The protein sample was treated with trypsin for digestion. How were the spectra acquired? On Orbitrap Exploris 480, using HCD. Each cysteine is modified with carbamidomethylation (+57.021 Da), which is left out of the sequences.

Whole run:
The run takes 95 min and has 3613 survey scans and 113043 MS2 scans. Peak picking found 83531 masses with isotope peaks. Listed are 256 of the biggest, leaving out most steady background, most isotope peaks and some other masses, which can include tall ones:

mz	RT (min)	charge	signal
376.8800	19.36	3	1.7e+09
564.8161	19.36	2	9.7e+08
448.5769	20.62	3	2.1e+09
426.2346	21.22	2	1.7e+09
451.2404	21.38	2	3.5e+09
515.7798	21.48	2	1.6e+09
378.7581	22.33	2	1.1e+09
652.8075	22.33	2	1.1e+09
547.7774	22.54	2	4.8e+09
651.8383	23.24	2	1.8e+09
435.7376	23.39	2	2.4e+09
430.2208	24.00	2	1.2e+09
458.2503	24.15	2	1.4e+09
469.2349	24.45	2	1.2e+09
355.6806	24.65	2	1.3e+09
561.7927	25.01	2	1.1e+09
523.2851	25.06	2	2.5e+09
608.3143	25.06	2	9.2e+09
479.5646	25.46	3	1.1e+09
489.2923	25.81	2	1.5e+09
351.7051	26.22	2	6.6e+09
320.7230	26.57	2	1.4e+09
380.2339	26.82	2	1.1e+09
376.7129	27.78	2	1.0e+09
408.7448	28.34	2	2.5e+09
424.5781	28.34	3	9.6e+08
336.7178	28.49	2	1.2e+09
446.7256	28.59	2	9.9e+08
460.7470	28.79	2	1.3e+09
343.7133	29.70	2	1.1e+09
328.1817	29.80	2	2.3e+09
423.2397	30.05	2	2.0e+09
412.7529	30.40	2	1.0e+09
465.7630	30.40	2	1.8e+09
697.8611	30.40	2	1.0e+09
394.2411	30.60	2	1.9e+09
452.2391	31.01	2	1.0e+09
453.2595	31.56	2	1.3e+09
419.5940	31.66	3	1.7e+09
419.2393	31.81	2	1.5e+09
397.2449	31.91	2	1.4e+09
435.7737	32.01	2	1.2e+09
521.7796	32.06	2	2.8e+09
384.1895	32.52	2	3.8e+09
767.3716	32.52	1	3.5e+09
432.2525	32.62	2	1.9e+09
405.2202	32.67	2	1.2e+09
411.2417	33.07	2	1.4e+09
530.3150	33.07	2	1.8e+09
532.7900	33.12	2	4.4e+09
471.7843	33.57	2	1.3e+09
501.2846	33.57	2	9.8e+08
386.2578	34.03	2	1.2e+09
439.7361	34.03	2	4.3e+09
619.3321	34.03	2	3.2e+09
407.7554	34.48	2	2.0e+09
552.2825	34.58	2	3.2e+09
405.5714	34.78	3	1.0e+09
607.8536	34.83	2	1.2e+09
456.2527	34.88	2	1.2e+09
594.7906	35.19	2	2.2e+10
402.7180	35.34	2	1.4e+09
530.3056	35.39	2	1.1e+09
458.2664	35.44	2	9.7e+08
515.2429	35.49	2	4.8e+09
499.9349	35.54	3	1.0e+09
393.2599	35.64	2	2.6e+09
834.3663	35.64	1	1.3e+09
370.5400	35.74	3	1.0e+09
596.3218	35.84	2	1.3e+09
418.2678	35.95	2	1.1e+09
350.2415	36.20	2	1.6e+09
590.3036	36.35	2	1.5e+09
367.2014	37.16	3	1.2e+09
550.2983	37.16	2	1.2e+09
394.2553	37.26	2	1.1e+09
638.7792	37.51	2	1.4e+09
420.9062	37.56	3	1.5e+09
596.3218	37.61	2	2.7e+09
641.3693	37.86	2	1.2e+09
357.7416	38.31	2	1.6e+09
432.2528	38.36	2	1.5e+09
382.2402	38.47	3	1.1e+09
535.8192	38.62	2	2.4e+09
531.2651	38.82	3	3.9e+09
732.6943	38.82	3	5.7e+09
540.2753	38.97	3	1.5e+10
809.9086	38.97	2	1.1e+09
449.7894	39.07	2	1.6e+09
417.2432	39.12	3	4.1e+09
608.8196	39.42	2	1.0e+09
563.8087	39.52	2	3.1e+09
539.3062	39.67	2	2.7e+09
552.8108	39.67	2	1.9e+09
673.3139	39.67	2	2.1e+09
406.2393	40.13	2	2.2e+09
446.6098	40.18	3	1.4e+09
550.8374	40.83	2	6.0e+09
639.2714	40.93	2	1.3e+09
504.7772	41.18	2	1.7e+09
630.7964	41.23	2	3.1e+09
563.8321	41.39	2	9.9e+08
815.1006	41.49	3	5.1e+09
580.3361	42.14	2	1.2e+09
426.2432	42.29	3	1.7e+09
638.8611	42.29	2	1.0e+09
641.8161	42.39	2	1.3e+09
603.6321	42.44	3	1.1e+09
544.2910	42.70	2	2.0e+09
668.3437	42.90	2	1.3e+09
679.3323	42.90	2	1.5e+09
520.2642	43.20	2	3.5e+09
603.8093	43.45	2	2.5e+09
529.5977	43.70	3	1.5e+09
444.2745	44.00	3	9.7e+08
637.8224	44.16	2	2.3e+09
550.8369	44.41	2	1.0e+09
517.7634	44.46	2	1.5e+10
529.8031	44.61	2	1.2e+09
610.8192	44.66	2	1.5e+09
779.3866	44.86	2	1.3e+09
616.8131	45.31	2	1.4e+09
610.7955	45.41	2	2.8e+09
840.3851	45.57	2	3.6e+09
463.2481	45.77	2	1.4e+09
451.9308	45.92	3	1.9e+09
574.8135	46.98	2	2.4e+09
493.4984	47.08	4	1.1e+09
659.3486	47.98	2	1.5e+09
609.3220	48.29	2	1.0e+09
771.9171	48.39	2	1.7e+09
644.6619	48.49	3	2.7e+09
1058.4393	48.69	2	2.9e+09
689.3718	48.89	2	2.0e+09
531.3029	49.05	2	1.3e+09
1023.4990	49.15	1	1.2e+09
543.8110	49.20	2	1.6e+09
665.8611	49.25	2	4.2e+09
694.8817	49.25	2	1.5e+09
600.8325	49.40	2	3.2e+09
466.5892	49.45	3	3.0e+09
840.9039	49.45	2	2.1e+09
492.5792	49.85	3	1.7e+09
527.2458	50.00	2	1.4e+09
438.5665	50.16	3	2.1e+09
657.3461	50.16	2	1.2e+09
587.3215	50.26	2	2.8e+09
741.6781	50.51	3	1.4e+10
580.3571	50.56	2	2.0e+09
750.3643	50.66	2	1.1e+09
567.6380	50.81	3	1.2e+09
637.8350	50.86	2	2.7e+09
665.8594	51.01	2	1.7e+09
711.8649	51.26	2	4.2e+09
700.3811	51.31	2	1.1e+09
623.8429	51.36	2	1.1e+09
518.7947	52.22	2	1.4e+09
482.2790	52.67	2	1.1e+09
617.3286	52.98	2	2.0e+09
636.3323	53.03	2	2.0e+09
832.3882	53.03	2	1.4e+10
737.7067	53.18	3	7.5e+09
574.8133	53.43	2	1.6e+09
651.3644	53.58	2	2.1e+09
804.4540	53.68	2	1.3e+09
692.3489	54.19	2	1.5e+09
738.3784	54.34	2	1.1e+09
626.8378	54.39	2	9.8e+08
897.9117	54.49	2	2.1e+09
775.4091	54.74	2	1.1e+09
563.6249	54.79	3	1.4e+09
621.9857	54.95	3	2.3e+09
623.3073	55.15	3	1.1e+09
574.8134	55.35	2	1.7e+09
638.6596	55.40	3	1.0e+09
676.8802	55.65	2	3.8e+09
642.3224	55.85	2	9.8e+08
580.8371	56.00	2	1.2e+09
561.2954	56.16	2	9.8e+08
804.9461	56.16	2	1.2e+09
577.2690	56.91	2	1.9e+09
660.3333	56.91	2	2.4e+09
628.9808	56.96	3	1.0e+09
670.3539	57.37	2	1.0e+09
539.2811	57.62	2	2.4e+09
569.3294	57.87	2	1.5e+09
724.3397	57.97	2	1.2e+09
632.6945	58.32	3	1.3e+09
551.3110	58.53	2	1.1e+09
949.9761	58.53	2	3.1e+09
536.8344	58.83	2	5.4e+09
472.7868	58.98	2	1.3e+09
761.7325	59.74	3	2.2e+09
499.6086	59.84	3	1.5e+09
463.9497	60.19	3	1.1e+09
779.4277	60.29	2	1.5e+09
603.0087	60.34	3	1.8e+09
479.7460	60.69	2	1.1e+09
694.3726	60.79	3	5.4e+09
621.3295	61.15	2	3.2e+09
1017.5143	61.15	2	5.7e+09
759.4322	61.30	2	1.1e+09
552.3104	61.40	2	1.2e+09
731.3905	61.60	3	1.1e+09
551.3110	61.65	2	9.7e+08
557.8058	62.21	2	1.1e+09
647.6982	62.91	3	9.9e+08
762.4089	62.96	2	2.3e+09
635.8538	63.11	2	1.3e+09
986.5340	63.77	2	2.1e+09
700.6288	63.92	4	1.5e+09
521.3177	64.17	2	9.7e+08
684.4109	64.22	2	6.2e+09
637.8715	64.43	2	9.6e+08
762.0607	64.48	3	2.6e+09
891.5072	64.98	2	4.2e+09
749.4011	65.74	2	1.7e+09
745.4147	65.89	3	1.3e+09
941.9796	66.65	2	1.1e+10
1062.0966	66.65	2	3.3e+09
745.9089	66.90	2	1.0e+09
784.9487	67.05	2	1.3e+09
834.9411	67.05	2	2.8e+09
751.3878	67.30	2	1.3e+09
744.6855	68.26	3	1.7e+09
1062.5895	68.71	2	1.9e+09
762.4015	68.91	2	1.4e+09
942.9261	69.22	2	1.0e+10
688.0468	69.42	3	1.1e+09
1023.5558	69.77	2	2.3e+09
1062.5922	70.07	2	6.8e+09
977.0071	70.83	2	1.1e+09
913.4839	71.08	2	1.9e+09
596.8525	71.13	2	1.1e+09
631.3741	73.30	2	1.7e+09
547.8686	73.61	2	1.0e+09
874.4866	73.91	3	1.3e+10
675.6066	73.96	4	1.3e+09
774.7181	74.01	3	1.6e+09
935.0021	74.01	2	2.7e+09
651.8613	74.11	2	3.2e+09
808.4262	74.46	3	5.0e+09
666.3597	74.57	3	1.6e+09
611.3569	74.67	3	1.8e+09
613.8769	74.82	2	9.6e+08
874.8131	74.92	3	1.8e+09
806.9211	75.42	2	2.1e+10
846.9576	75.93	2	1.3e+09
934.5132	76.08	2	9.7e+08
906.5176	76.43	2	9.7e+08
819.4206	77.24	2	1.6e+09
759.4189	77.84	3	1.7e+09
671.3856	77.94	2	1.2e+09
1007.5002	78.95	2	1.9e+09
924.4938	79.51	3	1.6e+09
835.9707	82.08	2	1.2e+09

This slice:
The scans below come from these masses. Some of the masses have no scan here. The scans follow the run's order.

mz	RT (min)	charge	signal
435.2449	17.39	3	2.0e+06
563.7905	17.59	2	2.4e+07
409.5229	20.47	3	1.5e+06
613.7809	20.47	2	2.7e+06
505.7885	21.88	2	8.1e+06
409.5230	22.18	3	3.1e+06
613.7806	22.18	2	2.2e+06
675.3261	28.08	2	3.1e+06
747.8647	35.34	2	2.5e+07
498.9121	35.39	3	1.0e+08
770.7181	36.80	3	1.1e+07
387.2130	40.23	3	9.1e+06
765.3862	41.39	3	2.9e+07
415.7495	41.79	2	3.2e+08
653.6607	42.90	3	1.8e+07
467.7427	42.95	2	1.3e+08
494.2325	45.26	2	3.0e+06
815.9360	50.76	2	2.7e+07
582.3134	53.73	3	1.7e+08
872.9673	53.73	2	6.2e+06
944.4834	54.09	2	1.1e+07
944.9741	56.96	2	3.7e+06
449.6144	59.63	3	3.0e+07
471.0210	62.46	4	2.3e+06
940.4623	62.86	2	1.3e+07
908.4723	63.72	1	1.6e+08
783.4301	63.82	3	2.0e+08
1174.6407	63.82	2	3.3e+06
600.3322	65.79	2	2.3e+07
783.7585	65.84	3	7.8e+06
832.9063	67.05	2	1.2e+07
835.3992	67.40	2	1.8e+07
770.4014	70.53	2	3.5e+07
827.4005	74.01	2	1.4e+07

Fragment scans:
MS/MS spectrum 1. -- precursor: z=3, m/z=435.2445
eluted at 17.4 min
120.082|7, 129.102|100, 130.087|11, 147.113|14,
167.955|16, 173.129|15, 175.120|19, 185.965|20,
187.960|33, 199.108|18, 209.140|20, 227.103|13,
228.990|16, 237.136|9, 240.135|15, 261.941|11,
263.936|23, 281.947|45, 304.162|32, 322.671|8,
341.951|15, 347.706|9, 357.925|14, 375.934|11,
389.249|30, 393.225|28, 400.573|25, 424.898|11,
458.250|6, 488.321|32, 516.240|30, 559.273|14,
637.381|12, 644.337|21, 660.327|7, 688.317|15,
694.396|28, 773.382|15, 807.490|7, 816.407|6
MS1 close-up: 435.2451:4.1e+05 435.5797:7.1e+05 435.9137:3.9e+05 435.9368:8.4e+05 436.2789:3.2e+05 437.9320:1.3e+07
Match: KEASE[Methyl]EKVTIR (toss-up) / KE[Methyl]ASEEKVTIR (long shot) / KEASEE[Methyl]KVTIR (long shot)
Fragment ions (top candidate):
175.120 → y(1)
240.135 → b(2)-H2O
389.249 → y(3)
458.250 → b(8)++
488.321 → y(4)
559.273 → b(5)
660.327 → a(6)
688.317 → b(6)
816.407 → b(7)

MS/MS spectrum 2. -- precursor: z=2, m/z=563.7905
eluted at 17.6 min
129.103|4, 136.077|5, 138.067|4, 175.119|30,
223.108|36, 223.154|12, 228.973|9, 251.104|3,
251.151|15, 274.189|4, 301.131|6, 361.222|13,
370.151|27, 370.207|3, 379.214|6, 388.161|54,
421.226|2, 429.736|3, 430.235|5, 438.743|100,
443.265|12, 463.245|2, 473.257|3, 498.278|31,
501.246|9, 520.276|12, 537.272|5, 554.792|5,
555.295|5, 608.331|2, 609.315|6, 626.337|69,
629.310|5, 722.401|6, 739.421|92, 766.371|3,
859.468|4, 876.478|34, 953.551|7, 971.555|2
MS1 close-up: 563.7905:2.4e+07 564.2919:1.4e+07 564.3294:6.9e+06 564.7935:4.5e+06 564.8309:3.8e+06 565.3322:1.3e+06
Match: no confident match

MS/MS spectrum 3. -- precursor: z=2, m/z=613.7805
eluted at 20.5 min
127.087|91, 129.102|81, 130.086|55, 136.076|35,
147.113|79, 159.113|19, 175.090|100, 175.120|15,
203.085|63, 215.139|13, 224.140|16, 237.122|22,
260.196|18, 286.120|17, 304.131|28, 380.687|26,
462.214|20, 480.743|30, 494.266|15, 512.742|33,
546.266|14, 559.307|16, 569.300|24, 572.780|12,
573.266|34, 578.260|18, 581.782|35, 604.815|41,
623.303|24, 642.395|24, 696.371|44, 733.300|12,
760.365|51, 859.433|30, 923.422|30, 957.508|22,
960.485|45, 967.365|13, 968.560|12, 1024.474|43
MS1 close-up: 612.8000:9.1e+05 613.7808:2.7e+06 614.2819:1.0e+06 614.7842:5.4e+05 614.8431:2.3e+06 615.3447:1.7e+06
Match: AMTYHEM[Oxidation]SIK (near certain)
Fragment ions:
129.102 → y(1)-H2O
130.086 → y(1)-NH3
136.076 → imm(Y)
147.113 → y(1)
175.090 → a(2)
203.085 → b(2)
260.196 → y(2)
286.120 → b(3)-H2O
304.131 → b(3)
380.687 → y(6)++
462.214 → y(7)++
480.743 → y(8)-CH4SO++
494.266 → y(4)
512.742 → y(8)++
546.266 → y(9)-CH4SO++
559.307 → y(5)-CH4SO
578.260 → y(9)++
581.782 → precursor-CH4SO++
623.303 → y(5)
696.371 → y(6)-CH4SO
733.300 → b(6)
760.365 → y(6)
859.433 → y(7)-CH4SO
923.422 → y(7)
967.365 → b(8)
1024.474 → y(8)

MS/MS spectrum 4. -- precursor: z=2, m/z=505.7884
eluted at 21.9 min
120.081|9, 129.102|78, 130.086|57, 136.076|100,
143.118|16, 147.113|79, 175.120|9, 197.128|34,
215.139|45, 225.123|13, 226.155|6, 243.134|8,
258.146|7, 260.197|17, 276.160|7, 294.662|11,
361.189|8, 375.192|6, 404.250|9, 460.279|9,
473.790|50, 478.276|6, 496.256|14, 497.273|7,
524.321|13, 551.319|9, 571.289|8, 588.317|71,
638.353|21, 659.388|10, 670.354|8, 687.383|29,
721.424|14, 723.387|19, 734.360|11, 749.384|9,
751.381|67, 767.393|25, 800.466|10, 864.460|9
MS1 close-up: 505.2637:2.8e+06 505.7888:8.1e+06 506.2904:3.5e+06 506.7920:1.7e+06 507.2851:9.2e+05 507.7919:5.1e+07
Match: M[Oxidation]K[Methyl]ALNYIK (very likely)
Fragment ions:
129.102 → y(1)-H2O
130.086 → y(1)-NH3
136.076 → imm(Y)
147.113 → y(1)
226.155 → b(2)-CH4SO
260.197 → y(2)
294.662 → b(5)++
361.189 → b(3)
473.790 → precursor-CH4SO++
497.273 → precursor-NH3++
524.321 → b(5)-CH4SO
571.289 → b(5)-NH3
588.317 → b(5)
687.383 → b(6)-CH4SO
721.424 → y(6)
723.387 → a(6)
734.360 → b(6)-NH3
751.381 → b(6)
800.466 → b(7)-CH4SO
864.460 → b(7)

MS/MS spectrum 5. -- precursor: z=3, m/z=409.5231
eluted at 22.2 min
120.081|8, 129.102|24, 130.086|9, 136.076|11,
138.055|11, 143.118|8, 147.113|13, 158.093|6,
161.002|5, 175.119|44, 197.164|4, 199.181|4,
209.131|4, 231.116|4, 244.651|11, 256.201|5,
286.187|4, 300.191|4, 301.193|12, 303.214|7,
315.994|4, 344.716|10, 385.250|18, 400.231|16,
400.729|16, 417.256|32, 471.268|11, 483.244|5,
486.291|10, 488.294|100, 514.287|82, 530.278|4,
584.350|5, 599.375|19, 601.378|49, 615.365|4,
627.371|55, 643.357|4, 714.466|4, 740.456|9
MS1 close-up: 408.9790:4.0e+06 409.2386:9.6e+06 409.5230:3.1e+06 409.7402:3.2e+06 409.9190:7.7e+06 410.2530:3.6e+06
Match: AMTYHEM[Oxidation]SIK (toss-up) / AM[Oxidation]TYHEMSIK (long shot)
Fragment ions (top candidate):
129.102 → y(1)-H2O
130.086 → y(1)-NH3
136.076 → imm(Y)
147.113 → y(1)

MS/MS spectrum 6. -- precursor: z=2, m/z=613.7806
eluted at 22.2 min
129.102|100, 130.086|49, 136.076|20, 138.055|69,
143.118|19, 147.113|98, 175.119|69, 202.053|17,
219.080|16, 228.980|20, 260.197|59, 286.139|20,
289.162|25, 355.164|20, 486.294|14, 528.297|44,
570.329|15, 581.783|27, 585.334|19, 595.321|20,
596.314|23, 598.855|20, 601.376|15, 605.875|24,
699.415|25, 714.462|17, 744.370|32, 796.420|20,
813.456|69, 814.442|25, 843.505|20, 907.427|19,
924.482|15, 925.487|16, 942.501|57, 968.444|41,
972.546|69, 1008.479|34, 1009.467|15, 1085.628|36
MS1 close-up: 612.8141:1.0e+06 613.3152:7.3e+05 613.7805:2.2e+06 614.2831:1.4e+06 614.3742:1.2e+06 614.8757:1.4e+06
Match: AM[Oxidation]TYHEMSIK (near certain)
Fragment ions:
129.102 → y(1)-H2O
130.086 → y(1)-NH3
136.076 → imm(Y)
147.113 → y(1)
219.080 → b(2)
260.197 → y(2)
581.783 → precursor-CH4SO++
744.370 → y(6)
907.427 → y(7)
1008.479 → y(8)

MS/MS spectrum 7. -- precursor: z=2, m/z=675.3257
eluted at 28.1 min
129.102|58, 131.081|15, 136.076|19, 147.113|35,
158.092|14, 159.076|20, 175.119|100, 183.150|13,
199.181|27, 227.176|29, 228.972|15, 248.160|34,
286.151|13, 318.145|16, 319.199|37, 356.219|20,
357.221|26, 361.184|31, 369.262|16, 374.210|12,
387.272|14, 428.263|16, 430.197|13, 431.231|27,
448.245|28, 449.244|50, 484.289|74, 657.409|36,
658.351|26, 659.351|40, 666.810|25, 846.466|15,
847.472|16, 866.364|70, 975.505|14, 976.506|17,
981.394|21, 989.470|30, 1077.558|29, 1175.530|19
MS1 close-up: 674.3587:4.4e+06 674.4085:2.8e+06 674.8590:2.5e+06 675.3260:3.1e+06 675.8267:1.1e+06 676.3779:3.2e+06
Match: RVIN[Deamidated]GGEFDADR (likely)
Fragment ions:
158.092 → y(1)-NH3
175.119 → y(1)
361.184 → y(3)
369.262 → b(3)
484.289 → b(4)
666.810 → precursor-NH3++
866.364 → y(8)
981.394 → y(9)
989.470 → b(9)
1175.530 → b(11)

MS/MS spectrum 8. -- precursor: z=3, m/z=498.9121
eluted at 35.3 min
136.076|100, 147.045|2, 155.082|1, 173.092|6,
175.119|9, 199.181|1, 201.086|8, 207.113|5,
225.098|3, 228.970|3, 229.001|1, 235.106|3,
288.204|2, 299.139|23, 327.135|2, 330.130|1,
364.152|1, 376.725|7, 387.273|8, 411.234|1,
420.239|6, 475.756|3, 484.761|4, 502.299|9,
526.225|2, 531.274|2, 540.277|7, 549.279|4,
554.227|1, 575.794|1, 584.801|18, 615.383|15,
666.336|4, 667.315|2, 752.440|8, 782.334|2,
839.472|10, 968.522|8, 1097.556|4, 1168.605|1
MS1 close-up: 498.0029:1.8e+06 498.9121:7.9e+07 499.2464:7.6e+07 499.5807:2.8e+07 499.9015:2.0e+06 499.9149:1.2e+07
Match: unidentified

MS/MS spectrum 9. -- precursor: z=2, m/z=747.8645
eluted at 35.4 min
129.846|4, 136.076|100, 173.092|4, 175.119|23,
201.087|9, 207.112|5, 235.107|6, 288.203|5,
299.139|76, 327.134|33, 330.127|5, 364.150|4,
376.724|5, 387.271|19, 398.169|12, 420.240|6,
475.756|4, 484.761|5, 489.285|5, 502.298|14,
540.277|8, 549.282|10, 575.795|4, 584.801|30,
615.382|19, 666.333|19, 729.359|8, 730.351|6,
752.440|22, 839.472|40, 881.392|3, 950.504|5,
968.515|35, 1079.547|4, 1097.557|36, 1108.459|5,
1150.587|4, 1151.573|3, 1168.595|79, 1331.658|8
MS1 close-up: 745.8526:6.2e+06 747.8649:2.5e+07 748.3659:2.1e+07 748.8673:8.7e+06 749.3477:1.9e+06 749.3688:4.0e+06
Match: none found

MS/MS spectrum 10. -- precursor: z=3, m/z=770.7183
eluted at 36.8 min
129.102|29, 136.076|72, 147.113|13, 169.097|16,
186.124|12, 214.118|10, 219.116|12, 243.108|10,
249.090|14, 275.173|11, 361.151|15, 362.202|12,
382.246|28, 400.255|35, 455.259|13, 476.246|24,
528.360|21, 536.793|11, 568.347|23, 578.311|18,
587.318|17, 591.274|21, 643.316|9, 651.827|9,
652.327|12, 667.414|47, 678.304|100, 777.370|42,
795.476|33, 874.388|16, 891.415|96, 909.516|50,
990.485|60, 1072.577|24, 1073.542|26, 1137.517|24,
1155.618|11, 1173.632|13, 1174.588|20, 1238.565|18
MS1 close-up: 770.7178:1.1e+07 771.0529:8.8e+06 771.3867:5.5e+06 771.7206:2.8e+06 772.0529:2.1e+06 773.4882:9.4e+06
Match: KGLTPAVQNYTM[Oxidation]VNVSDNSGAK (near certain)
Fragment ions:
129.102 → y(1)-H2O
136.076 → imm(Y)
147.113 → y(1)
169.097 → b(2)-NH3
186.124 → b(2)
214.118 → internal VN
243.108 → internal QN
249.090 → internal TM[Oxidation]
275.173 → y(3)
361.151 → internal M[Oxidation]VN
362.202 → y(4)
382.246 → b(4)-H2O
400.255 → b(4)
455.259 → b(9)++
476.246 → y(5)
536.793 → b(10)++
568.347 → b(6)
578.311 → b(11)-H2O++
587.318 → b(11)++
591.274 → y(6)
651.827 → b(12)-H2O++
652.327 → b(12)-NH3++
667.414 → b(7)
678.304 → y(7)
777.370 → y(8)
795.476 → b(8)
874.388 → y(9)-NH3
891.415 → y(9)
909.516 → b(9)
990.485 → y(10)
1072.577 → b(10)
1137.517 → y(11)
1155.618 → b(11)-H2O
1173.632 → b(11)
1238.565 → y(12)

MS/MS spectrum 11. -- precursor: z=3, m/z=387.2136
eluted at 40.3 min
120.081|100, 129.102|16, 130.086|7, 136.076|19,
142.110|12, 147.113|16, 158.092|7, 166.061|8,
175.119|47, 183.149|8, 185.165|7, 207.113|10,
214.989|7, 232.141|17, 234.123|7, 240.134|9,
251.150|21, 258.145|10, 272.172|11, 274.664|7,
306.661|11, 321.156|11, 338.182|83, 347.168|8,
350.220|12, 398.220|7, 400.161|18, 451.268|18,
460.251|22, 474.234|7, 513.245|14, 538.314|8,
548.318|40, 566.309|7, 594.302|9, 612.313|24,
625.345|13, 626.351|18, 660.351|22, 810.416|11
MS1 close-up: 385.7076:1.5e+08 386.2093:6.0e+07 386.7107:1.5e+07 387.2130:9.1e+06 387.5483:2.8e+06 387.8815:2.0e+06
Match: VLHFDPIYR (near certain)
Fragment ions:
120.081 → imm(F)
136.076 → imm(Y)
158.092 → y(1)-NH3
175.119 → y(1)
185.165 → a(2)
251.150 → internal LH
274.664 → y(4)++
306.661 → b(5)++
321.156 → y(2)-NH3
338.182 → y(2)
350.220 → b(3)
398.220 → internal LHF
400.161 → internal HFD
451.268 → y(3)
474.234 → y(7)++
513.245 → internal LHFD
548.318 → y(4)
594.302 → b(5)-H2O
612.313 → b(5)
810.416 → y(6)

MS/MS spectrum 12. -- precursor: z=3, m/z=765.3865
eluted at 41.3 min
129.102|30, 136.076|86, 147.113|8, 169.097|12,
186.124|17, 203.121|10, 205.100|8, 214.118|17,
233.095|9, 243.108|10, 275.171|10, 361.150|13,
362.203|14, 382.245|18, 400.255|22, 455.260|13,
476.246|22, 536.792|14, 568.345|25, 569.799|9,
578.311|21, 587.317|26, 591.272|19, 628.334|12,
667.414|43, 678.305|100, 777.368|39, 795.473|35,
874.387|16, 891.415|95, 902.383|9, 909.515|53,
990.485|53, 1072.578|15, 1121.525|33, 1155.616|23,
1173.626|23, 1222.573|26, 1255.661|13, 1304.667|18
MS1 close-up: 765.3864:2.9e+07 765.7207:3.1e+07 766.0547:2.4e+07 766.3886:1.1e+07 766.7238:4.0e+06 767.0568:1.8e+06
Against scan 10, the neutral mass is about 16.00 Da lighter. Recurring here: scan 10's y(3), y(4), y(5), y(6), y(7), y(8), y(9) and y(10). Shifted by that mass: scan 10's y(11) to 1121.525, y(12) to 1222.573.
Match: KGLTPAVQNYTMVNVSDNSGAK (near certain)
Fragment ions:
129.102 → y(1)-H2O
136.076 → imm(Y)
147.113 → y(1)
169.097 → b(2)-NH3
186.124 → b(2)
205.100 → internal TM-CO
214.118 → internal VN
233.095 → internal TM
243.108 → internal QN
275.171 → y(3)
362.203 → y(4)
382.245 → b(4)-H2O
400.255 → b(4)
455.260 → b(9)++
476.246 → y(5)
536.792 → b(10)++
568.345 → b(6)
578.311 → b(11)-H2O++
587.317 → b(11)++
591.272 → y(6)
667.414 → b(7)
678.305 → y(7)
777.368 → y(8)
795.473 → b(8)
874.387 → y(9)-NH3
891.415 → y(9)
909.515 → b(9)
990.485 → y(10)
1072.578 → b(10)
1121.525 → y(11)
1155.616 → b(11)-H2O
1173.626 → b(11)
1222.573 → y(12)
1304.667 → b(12)

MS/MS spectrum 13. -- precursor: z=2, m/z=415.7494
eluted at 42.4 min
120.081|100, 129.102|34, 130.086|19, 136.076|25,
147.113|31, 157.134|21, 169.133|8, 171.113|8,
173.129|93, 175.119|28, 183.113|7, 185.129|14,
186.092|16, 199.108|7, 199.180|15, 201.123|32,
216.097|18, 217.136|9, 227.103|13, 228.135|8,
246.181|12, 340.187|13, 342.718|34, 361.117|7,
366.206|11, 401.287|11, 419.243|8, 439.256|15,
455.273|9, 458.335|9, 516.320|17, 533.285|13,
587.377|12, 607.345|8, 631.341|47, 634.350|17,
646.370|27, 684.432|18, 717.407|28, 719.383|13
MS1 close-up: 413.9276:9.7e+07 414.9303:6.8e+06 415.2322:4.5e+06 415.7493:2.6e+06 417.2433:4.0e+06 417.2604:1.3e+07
Match: unidentified

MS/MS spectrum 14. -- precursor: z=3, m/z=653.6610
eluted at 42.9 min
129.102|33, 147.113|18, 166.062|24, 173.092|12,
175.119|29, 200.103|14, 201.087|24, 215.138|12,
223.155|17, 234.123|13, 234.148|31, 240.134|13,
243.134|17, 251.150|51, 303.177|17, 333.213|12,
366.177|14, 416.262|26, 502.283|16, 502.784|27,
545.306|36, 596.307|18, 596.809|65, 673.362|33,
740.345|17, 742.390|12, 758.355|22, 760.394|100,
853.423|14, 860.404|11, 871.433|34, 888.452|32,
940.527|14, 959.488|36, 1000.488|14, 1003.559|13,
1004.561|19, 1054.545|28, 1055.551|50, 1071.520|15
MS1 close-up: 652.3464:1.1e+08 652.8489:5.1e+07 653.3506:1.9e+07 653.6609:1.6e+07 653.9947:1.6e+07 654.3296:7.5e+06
Match: EKEIEELEAQSQELQR (near certain)
Fragment ions:
173.092 → internal EA-CO
175.119 → y(1)
200.103 → internal AQ
201.087 → internal EA
215.138 → internal EI-CO
240.134 → b(2)-H2O
243.134 → internal EI
303.177 → y(2)
416.262 → y(3)
545.306 → y(4)
673.362 → y(5)
740.345 → b(6)-H2O
742.390 → y(6)-H2O
758.355 → b(6)
760.394 → y(6)
853.423 → b(7)-H2O
871.433 → b(7)
888.452 → y(7)
959.488 → y(8)
1000.488 → b(8)
1071.520 → b(9)

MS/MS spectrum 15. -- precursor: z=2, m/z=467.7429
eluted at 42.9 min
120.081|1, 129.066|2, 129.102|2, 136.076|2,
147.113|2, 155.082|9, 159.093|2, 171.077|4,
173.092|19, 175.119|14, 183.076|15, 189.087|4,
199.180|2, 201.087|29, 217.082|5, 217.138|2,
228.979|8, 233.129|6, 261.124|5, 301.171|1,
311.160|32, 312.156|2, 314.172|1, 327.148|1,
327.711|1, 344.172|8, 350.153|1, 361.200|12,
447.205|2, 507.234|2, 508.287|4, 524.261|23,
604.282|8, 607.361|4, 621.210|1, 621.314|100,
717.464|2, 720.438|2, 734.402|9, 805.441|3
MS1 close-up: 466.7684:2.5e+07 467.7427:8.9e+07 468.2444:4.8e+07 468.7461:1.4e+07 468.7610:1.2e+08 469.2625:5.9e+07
Match: EALPYWR (near certain)
Fragment ions:
136.076 → imm(Y)
159.093 → imm(W)
173.092 → a(2)
175.119 → y(1)
183.076 → b(2)-H2O
201.087 → b(2)
233.129 → internal PY-CO
261.124 → internal PY
311.160 → y(4)++
314.172 → b(3)
344.172 → y(2)-NH3
350.153 → internal YW
361.200 → y(2)
447.205 → internal PYW
507.234 → y(3)-NH3
524.261 → y(3)
604.282 → y(4)-NH3
621.314 → y(4)
734.402 → y(5)
805.441 → y(6)

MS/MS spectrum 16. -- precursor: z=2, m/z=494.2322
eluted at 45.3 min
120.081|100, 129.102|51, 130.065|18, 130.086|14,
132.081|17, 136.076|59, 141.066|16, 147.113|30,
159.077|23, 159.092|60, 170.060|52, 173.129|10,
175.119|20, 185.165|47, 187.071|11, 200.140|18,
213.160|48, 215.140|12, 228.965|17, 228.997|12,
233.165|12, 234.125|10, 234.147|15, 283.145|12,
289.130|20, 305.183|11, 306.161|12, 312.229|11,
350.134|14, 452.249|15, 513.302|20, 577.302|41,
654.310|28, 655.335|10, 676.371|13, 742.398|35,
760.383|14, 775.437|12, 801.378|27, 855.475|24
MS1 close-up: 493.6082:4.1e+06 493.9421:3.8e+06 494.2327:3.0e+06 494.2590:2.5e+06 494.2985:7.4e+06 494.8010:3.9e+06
Match: WFSDFASK (very likely)
Fragment ions:
120.081 → imm(F)
129.102 → y(1)-H2O
130.086 → y(1)-NH3
147.113 → y(1)
159.092 → imm(W)
234.147 → y(2)
305.183 → y(3)
306.161 → a(2)
350.134 → internal FSD
452.249 → y(4)
654.310 → y(6)
801.378 → y(7)

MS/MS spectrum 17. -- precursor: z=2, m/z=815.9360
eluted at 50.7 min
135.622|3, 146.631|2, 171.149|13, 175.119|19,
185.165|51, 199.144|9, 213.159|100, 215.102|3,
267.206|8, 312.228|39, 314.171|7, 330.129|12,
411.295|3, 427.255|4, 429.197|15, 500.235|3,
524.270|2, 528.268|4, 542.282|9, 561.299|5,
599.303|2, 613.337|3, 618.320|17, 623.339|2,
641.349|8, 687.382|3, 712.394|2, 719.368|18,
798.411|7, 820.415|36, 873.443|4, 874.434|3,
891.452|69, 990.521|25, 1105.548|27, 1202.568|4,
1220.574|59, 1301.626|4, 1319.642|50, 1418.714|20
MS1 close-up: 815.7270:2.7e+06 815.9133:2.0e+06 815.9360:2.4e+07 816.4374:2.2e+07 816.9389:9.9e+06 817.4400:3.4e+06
Match: VLVVDDVATTGGSLER (near certain)
Fragment ions:
171.149 → internal VV-CO
175.119 → y(1)
185.165 → a(2)
199.144 → internal VV
213.159 → b(2)
215.102 → internal VD
312.228 → b(3)
314.171 → internal VVD
330.129 → internal VDD
411.295 → b(4)
427.255 → internal LVVD
429.197 → internal VVDD
561.299 → y(5)
618.320 → y(6)
623.339 → b(6)-H2O
641.349 → b(6)
719.368 → y(7)
820.415 → y(8)
873.443 → y(9)-H2O
891.452 → y(9)
990.521 → y(10)
1105.548 → y(11)
1202.568 → y(12)-H2O
1220.574 → y(12)
1301.626 → y(13)-H2O
1319.642 → y(13)
1418.714 → y(14)

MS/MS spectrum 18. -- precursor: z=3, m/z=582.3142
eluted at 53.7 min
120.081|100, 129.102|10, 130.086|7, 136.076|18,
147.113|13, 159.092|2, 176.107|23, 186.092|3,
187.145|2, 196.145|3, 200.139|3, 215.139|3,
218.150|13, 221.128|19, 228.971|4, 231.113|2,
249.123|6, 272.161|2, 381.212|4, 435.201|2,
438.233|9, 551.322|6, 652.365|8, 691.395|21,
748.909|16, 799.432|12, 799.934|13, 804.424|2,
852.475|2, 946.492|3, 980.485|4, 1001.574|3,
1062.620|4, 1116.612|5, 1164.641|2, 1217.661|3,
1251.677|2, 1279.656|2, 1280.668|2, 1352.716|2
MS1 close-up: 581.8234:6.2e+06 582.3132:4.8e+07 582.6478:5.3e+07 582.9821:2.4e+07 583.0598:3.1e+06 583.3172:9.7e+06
Match: FTDYRPLSITLGYAK (near certain)
Fragment ions:
120.081 → imm(F)
129.102 → y(1)-H2O
130.086 → y(1)-NH3
136.076 → imm(Y)
147.113 → y(1)
187.145 → internal IT-CO
200.139 → y(2)-H2O
215.139 → internal IT
218.150 → y(2)
221.128 → a(2)
231.113 → b(2)-H2O
249.123 → b(2)
272.161 → internal TLG
381.212 → y(3)
435.201 → internal DYR
438.233 → y(4)
551.322 → y(5)
652.365 → y(6)
691.395 → y(12)++
748.909 → y(13)++
799.432 → y(14)++
799.934 → y(14)++ isotope
852.475 → y(8)
980.485 → b(8)
1062.620 → y(10)

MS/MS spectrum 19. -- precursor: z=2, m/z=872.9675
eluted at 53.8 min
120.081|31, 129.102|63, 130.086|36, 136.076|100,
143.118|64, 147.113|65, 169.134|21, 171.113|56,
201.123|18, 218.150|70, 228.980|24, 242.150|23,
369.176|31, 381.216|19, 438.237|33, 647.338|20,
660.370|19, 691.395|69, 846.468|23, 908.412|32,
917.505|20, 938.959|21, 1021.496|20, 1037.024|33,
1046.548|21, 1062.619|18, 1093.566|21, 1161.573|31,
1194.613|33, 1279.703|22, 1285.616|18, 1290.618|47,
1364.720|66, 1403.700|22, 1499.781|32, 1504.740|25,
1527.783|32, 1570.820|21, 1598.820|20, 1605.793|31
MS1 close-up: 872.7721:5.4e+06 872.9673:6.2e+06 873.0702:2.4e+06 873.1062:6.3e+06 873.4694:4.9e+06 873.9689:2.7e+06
The same neutral mass as scan 18, in a different charge state and at about the same time. The peaks in common include scan 18's y(1), y(2), y(3), y(4), y(10) and y(12)++.
Match: FTDYRPLSITLGYAK (near certain)
Fragment ions:
120.081 → imm(F)
129.102 → y(1)-H2O
130.086 → y(1)-NH3
136.076 → imm(Y)
143.118 → internal LG-CO
147.113 → y(1)
171.113 → internal LG
201.123 → y(2)-NH3
218.150 → y(2)
381.216 → y(3)
438.237 → y(4)
691.395 → y(12)++
1062.619 → y(10)
1093.566 → b(9)
1194.613 → b(10)
1364.720 → b(12)
1499.781 → a(13)
1527.783 → b(13)
1570.820 → a(14)
1598.820 → b(14)

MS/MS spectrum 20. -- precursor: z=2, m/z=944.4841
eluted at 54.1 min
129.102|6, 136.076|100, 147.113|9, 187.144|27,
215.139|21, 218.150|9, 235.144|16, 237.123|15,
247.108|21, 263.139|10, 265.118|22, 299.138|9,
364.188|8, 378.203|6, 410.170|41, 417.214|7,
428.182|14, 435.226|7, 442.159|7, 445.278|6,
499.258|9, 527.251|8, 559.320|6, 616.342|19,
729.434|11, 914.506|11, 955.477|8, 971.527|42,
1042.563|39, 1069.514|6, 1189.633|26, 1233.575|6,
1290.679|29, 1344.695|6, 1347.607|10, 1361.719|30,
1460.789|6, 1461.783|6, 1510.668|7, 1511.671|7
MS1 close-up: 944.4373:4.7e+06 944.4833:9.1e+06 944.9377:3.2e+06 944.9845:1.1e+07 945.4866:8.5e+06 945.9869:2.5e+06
Match: YTYVATFAGGQLGNNIAK (near certain)
Fragment ions:
129.102 → y(1)-H2O
136.076 → imm(Y)
147.113 → y(1)
218.150 → y(2)
235.144 → internal YV-CO
237.123 → a(2)
247.108 → b(2)-H2O
263.139 → internal YV
265.118 → b(2)
364.188 → internal TYV
410.170 → b(3)-H2O
428.182 → b(3)
435.226 → internal TYVA
445.278 → y(4)
499.258 → a(4)
527.251 → b(4)
559.320 → y(5)
616.342 → y(6)
914.506 → y(9)
971.527 → y(10)
1042.563 → y(11)
1189.633 → y(12)
1290.679 → y(13)
1344.695 → y(14)-NH3
1361.719 → y(14)
1460.789 → y(15)
1461.783 → y(15) isotope

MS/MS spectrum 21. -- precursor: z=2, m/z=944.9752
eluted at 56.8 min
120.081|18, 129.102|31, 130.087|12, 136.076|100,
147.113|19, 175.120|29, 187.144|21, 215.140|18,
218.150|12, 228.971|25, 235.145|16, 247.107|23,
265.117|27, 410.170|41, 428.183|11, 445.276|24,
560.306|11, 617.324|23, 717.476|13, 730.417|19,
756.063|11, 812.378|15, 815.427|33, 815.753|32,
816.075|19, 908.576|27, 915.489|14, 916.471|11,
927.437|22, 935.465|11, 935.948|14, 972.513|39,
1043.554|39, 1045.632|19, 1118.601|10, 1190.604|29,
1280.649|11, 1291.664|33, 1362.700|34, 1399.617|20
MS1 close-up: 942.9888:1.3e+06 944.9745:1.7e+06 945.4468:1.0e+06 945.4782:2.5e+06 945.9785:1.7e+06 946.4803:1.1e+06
Against scan 20, this peptide measures about 0.98 Da heavier. Recurring here: scan 20's b(2), b(3), y(1), y(2) and y(4). Moved by the same mass: that scan's y(5) to 560.306, y(6) to 617.324, y(9) to 915.489, y(10) to 972.513, y(11) to 1043.554.
Match: YTYVATFAGGQLGN[Deamidated]NIAK (very likely)
Fragment ions:
120.081 → imm(F)
129.102 → y(1)-H2O
130.087 → y(1)-NH3
136.076 → imm(Y)
147.113 → y(1)
218.150 → y(2)
247.107 → b(2)-H2O
265.117 → b(2)
410.170 → b(3)-H2O
428.183 → b(3)
445.276 → y(4)
560.306 → y(5)
617.324 → y(6)
730.417 → y(7)
915.489 → y(9)
972.513 → y(10)
1043.554 → y(11)
1190.604 → y(12)
1291.664 → y(13)
1362.700 → y(14)

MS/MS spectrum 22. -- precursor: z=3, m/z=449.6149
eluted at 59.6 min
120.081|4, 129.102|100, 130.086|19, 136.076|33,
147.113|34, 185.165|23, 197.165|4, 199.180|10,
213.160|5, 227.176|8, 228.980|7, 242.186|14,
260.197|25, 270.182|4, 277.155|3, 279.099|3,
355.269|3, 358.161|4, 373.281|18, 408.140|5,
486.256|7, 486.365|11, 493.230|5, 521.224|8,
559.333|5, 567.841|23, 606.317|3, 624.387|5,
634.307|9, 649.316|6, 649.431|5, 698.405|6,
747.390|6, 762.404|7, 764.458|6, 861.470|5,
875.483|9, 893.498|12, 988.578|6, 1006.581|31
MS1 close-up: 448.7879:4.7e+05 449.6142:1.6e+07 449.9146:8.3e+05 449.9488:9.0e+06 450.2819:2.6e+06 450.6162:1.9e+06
Match: VIKLEDYILLK (near certain)
Fragment ions:
129.102 → y(1)-H2O
130.086 → y(1)-NH3
136.076 → imm(Y)
147.113 → y(1)
185.165 → a(2)
199.180 → internal IL-CO
213.160 → b(2)
227.176 → internal IL
242.186 → y(2)-H2O
260.197 → y(2)
277.155 → internal YI
279.099 → internal DY
355.269 → y(3)-H2O
358.161 → internal LED
373.281 → y(3)
408.140 → internal EDY
486.256 → internal KLED
486.365 → y(4)
521.224 → internal LEDY
559.333 → y(9)-NH3++
567.841 → y(9)++
624.387 → y(10)++
649.431 → y(5)
698.405 → b(6)
764.458 → y(6)
861.470 → b(7)
875.483 → y(7)-H2O
893.498 → y(7)
988.578 → y(8)-H2O
1006.581 → y(8)

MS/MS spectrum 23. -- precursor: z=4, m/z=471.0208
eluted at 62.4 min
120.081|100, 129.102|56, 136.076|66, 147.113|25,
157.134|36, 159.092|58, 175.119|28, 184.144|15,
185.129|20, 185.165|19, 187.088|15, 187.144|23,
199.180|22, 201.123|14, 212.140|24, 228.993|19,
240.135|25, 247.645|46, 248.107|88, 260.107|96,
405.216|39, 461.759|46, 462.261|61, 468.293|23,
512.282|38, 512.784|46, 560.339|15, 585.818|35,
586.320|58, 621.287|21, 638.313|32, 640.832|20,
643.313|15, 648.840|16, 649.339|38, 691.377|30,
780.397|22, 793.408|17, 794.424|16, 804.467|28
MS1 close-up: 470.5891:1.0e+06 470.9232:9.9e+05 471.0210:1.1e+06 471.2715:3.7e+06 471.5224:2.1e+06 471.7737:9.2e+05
Match: VGGHGSLTALAILMDAVKK (very likely)
Fragment ions:
129.102 → a(2)
147.113 → y(1)
560.339 → y(5)
691.377 → y(6)
780.397 → b(9)
804.467 → y(7)

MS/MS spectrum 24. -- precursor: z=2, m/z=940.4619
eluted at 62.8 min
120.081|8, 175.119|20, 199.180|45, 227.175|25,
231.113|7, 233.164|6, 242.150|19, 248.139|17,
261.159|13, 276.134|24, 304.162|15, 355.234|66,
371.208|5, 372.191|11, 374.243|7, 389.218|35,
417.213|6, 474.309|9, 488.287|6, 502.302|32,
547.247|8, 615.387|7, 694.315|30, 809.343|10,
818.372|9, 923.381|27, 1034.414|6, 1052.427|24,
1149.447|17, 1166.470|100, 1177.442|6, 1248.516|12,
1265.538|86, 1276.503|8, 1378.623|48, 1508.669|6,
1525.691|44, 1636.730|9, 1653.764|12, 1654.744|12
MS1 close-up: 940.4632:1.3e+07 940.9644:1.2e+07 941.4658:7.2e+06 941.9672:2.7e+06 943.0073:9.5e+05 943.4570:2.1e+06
Match: IIQFLVNENDFNEER (near certain)
Fragment ions:
120.081 → imm(F)
175.119 → y(1)
199.180 → a(2)
227.175 → b(2)
233.164 → internal FL-CO
242.150 → internal IQ
248.139 → internal QF-CO
261.159 → internal FL
276.134 → internal QF
304.162 → y(2)
355.234 → b(3)
389.218 → internal IQF
474.309 → a(4)
488.287 → internal QFLV
502.302 → b(4)
547.247 → y(4)
615.387 → b(5)
694.315 → y(5)
809.343 → y(6)
818.372 → y(13)-H2O++
923.381 → y(7)
1034.414 → y(8)-H2O
1052.427 → y(8)
1149.447 → y(9)-NH3
1166.470 → y(9)
1248.516 → y(10)-NH3
1265.538 → y(10)
1378.623 → y(11)
1508.669 → y(12)-NH3
1525.691 → y(12)
1636.730 → y(13)-NH3

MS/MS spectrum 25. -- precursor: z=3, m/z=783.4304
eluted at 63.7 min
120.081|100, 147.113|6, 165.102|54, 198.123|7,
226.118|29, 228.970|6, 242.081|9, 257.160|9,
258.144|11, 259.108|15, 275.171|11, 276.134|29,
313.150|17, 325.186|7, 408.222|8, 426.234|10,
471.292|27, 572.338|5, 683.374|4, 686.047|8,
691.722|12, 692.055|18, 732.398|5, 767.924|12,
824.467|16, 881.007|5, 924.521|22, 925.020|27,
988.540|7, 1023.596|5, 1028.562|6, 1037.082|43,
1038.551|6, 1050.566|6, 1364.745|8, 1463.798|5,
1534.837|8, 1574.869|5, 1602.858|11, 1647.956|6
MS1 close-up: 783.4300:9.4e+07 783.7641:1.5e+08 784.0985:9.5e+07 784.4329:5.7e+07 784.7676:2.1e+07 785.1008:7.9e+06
Match: FQPQSILAVASRPYAFTPVQK (near certain)
Fragment ions:
120.081 → imm(F)
147.113 → y(1)
198.123 → internal QP-CO
226.118 → internal QP
257.160 → y(2)-H2O
258.144 → y(2)-NH3
259.108 → b(2)-NH3
275.171 → y(2)
276.134 → b(2)
313.150 → internal PQS
325.186 → internal PVQ
426.234 → internal PQSI
471.292 → y(4)
572.338 → y(5)
691.722 → y(19)+++
692.055 → y(19)+++ isotope
732.398 → y(13)++
767.924 → y(14)++
824.467 → y(15)++
881.007 → y(16)++
924.521 → y(17)++
925.020 → y(17)++ isotope
988.540 → y(18)++
1028.562 → b(19)-H2O++
1037.082 → y(19)++
1038.551 → b(10)-NH3
1050.566 → y(9)
1364.745 → y(12)
1463.798 → y(13)
1534.837 → y(14)

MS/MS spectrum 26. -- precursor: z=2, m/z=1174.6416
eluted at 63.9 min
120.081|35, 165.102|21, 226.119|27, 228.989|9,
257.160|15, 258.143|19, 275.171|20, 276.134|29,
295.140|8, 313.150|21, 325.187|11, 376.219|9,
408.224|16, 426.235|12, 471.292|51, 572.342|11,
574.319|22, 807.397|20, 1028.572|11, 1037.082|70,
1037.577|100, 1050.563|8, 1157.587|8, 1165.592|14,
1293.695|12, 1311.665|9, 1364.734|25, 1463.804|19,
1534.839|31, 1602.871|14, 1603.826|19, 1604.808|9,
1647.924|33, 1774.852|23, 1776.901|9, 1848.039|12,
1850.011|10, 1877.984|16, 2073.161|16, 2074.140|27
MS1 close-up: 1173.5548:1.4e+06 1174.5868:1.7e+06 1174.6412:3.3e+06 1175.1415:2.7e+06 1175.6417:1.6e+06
The same neutral mass as scan 25, in a different charge state and at about the same time. The peaks in common include that scan's y(2), y(4), y(5), y(9), y(12), y(13), y(14) and y(19)++.
Match: FQPQSILAVASRPYAFTPVQK (near certain)
Fragment ions:
120.081 → imm(F)
226.119 → internal QP
257.160 → y(2)-H2O
258.143 → y(2)-NH3
275.171 → y(2)
276.134 → b(2)
295.140 → internal PQS-H2O
313.150 → internal PQS
325.187 → internal PVQ
426.235 → internal PQSI
471.292 → y(4)
572.342 → y(5)
1037.082 → y(19)++
1037.577 → y(19)++ isotope
1050.563 → y(9)
1293.695 → y(11)
1364.734 → y(12)
1463.804 → y(13)
1534.839 → y(14)
1647.924 → y(15)
1848.039 → y(17)
1877.984 → b(17)
2073.161 → y(19)

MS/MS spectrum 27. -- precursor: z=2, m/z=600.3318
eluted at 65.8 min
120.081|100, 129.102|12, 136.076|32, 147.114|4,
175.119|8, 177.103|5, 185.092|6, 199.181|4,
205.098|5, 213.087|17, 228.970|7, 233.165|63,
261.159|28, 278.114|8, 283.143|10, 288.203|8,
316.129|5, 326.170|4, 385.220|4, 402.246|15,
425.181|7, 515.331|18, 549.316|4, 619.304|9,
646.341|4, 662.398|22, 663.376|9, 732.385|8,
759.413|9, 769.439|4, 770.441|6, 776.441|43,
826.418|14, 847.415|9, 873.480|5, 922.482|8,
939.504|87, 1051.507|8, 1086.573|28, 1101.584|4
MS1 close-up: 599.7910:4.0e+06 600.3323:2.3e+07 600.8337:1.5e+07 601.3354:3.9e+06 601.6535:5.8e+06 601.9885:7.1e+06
Match: IFYNFLNRI (near certain)
Fragment ions:
120.081 → imm(F)
136.076 → imm(Y)
233.165 → a(2)
261.159 → b(2)
278.114 → internal YN
288.203 → y(2)
385.220 → y(3)-NH3
402.246 → y(3)
425.181 → internal FYN
515.331 → y(4)
662.398 → y(5)
759.413 → y(6)-NH3
776.441 → y(6)
922.482 → y(7)-NH3
939.504 → y(7)
1086.573 → y(8)

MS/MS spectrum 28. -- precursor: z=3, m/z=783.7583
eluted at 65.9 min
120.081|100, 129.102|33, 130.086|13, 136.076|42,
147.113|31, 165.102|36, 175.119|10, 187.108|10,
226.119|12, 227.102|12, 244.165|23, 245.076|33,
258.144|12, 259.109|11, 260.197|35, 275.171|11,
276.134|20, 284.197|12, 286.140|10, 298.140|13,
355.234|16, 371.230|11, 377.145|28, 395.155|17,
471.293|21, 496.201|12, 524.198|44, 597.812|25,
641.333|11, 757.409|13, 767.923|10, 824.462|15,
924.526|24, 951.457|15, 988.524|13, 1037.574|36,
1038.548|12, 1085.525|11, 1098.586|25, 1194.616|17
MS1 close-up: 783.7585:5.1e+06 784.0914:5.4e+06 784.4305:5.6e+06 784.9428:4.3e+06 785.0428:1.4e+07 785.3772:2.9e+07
Relative to scan 25, this peptide measures about 0.98 Da heavier. Shared peaks include that scan's b(2), y(1), y(2), y(4), y(14)++, y(15)++ and y(17)++. Moved by the same mass, divided by the ion's charge: that scan's y(19)++ to 1037.574.
Match: FQPQ[Deamidated]SILAVASRPYAFTPVQK (very likely)
Fragment ions:
120.081 → imm(F)
129.102 → y(1)-H2O
130.086 → y(1)-NH3
136.076 → imm(Y)
147.113 → y(1)
226.119 → internal QP
227.102 → internal PQ[Deamidated]
258.144 → y(2)-NH3
259.109 → b(2)-NH3
275.171 → y(2)
276.134 → b(2)
284.197 → internal LAV
355.234 → internal LAVA
471.293 → y(4)
767.923 → y(14)++
824.462 → y(15)++
924.526 → y(17)++
988.524 → b(18)++
1037.574 → y(19)++
1038.548 → b(10)-H2O

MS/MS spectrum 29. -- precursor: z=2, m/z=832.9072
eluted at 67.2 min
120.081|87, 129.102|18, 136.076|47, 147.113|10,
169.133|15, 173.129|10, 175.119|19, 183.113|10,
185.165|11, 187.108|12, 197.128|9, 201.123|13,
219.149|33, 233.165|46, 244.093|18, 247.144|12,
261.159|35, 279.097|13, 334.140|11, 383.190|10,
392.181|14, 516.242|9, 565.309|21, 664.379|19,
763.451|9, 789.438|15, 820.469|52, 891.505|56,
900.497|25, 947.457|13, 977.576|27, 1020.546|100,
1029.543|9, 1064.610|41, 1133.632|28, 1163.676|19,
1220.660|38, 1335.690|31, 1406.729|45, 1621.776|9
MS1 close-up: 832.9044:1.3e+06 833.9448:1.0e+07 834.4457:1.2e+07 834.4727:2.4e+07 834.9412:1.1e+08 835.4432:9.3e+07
Match: unassigned

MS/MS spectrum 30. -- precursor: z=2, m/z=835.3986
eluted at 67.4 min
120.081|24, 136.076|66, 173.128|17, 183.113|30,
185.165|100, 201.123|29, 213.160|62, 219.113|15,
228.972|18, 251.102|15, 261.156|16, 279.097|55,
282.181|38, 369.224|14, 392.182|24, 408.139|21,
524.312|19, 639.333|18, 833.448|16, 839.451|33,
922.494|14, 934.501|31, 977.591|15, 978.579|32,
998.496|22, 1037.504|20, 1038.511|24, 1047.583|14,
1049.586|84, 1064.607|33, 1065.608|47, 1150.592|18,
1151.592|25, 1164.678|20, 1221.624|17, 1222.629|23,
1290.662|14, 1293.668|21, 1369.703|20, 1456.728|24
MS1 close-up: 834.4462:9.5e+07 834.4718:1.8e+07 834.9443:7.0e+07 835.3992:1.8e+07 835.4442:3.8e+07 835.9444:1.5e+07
Match: EWNELTSDFIIM[Oxidation]R (toss-up)
Fragment ions:
120.081 → imm(F)
833.448 → y(7)-CH4SO
934.501 → y(8)-CH4SO
998.496 → y(8)
1047.583 → y(9)-CH4SO
1222.629 → y(10)-H2O
1290.662 → y(11)-CH4SO
Probably co-isolated: LVYDEPISIDYLTK (2+), giving b(2) 213.160, y(5) 639.333, y(7) 839.451, y(9) 1049.586, y(12) 1456.728

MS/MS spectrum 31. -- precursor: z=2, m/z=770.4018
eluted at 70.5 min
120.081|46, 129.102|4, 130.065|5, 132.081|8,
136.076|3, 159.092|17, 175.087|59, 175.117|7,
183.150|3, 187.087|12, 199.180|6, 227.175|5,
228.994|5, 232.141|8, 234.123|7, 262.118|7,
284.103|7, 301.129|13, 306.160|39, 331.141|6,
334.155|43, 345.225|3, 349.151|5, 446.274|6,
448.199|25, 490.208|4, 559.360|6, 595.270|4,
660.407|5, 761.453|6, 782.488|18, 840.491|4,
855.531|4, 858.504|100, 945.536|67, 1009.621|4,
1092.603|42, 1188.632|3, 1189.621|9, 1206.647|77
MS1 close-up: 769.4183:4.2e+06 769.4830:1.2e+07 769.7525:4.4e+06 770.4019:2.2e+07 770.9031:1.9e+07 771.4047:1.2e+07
Match: unidentified

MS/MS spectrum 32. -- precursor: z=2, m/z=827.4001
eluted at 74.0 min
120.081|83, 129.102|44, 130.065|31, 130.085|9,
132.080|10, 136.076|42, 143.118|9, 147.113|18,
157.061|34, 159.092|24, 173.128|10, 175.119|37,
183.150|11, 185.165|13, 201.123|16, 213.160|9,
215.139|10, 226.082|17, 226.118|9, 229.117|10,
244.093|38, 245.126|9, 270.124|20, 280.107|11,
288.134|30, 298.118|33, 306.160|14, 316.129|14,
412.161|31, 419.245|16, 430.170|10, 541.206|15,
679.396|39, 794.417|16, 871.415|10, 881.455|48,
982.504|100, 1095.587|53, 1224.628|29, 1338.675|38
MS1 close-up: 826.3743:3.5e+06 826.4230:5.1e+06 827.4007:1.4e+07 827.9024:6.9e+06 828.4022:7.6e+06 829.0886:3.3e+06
Match: EWNELTSDFIIMR (near certain)
Fragment ions:
120.081 → imm(F)
159.092 → imm(W)
175.119 → y(1)
215.139 → internal LT
226.082 → internal NE-H2O
244.093 → internal NE
288.134 → a(2)
298.118 → b(2)-H2O
306.160 → y(2)
316.129 → b(2)
412.161 → b(3)-H2O
419.245 → y(3)
430.170 → b(3)
541.206 → b(4)-H2O
679.396 → y(5)
794.417 → y(6)
881.455 → y(7)
982.504 → y(8)
1095.587 → y(9)
1224.628 → y(10)
1338.675 → y(11)

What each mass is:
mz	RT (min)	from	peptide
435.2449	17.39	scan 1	KEASE[Methyl]EKVTIR (site uncertain)
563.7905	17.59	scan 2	unknown
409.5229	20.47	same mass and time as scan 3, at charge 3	AMTYHEM[Oxidation]SIK
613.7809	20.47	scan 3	AMTYHEM[Oxidation]SIK
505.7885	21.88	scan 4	M[Oxidation]K[Methyl]ALNYIK
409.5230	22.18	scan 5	AMTYHEM[Oxidation]SIK (uncertain)
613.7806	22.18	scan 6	AM[Oxidation]TYHEMSIK
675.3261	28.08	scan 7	RVIN[Deamidated]GGEFDADR (uncertain)
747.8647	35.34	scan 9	unknown
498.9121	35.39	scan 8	unknown
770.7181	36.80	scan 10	KGLTPAVQNYTM[Oxidation]VNVSDNSGAK
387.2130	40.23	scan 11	VLHFDPIYR
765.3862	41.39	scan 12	KGLTPAVQNYTMVNVSDNSGAK
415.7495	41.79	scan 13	unknown
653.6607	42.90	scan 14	EKEIEELEAQSQELQR
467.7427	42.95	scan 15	EALPYWR
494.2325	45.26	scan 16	WFSDFASK
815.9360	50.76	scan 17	VLVVDDVATTGGSLER
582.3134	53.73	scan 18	FTDYRPLSITLGYAK
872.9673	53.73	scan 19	FTDYRPLSITLGYAK
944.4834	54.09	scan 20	YTYVATFAGGQLGNNIAK
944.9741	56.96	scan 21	YTYVATFAGGQLGN[Deamidated]NIAK
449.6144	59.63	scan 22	VIKLEDYILLK
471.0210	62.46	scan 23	VGGHGSLTALAILMDAVKK
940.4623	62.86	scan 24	IIQFLVNENDFNEER
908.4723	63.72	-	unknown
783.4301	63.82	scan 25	FQPQSILAVASRPYAFTPVQK
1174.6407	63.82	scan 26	FQPQSILAVASRPYAFTPVQK
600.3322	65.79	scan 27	IFYNFLNRI
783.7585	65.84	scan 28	FQPQ[Deamidated]SILAVASRPYAFTPVQK
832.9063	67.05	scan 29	unknown
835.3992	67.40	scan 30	EWNELTSDFIIM[Oxidation]R (uncertain)
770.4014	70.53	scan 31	unknown
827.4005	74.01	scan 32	EWNELTSDFIIMR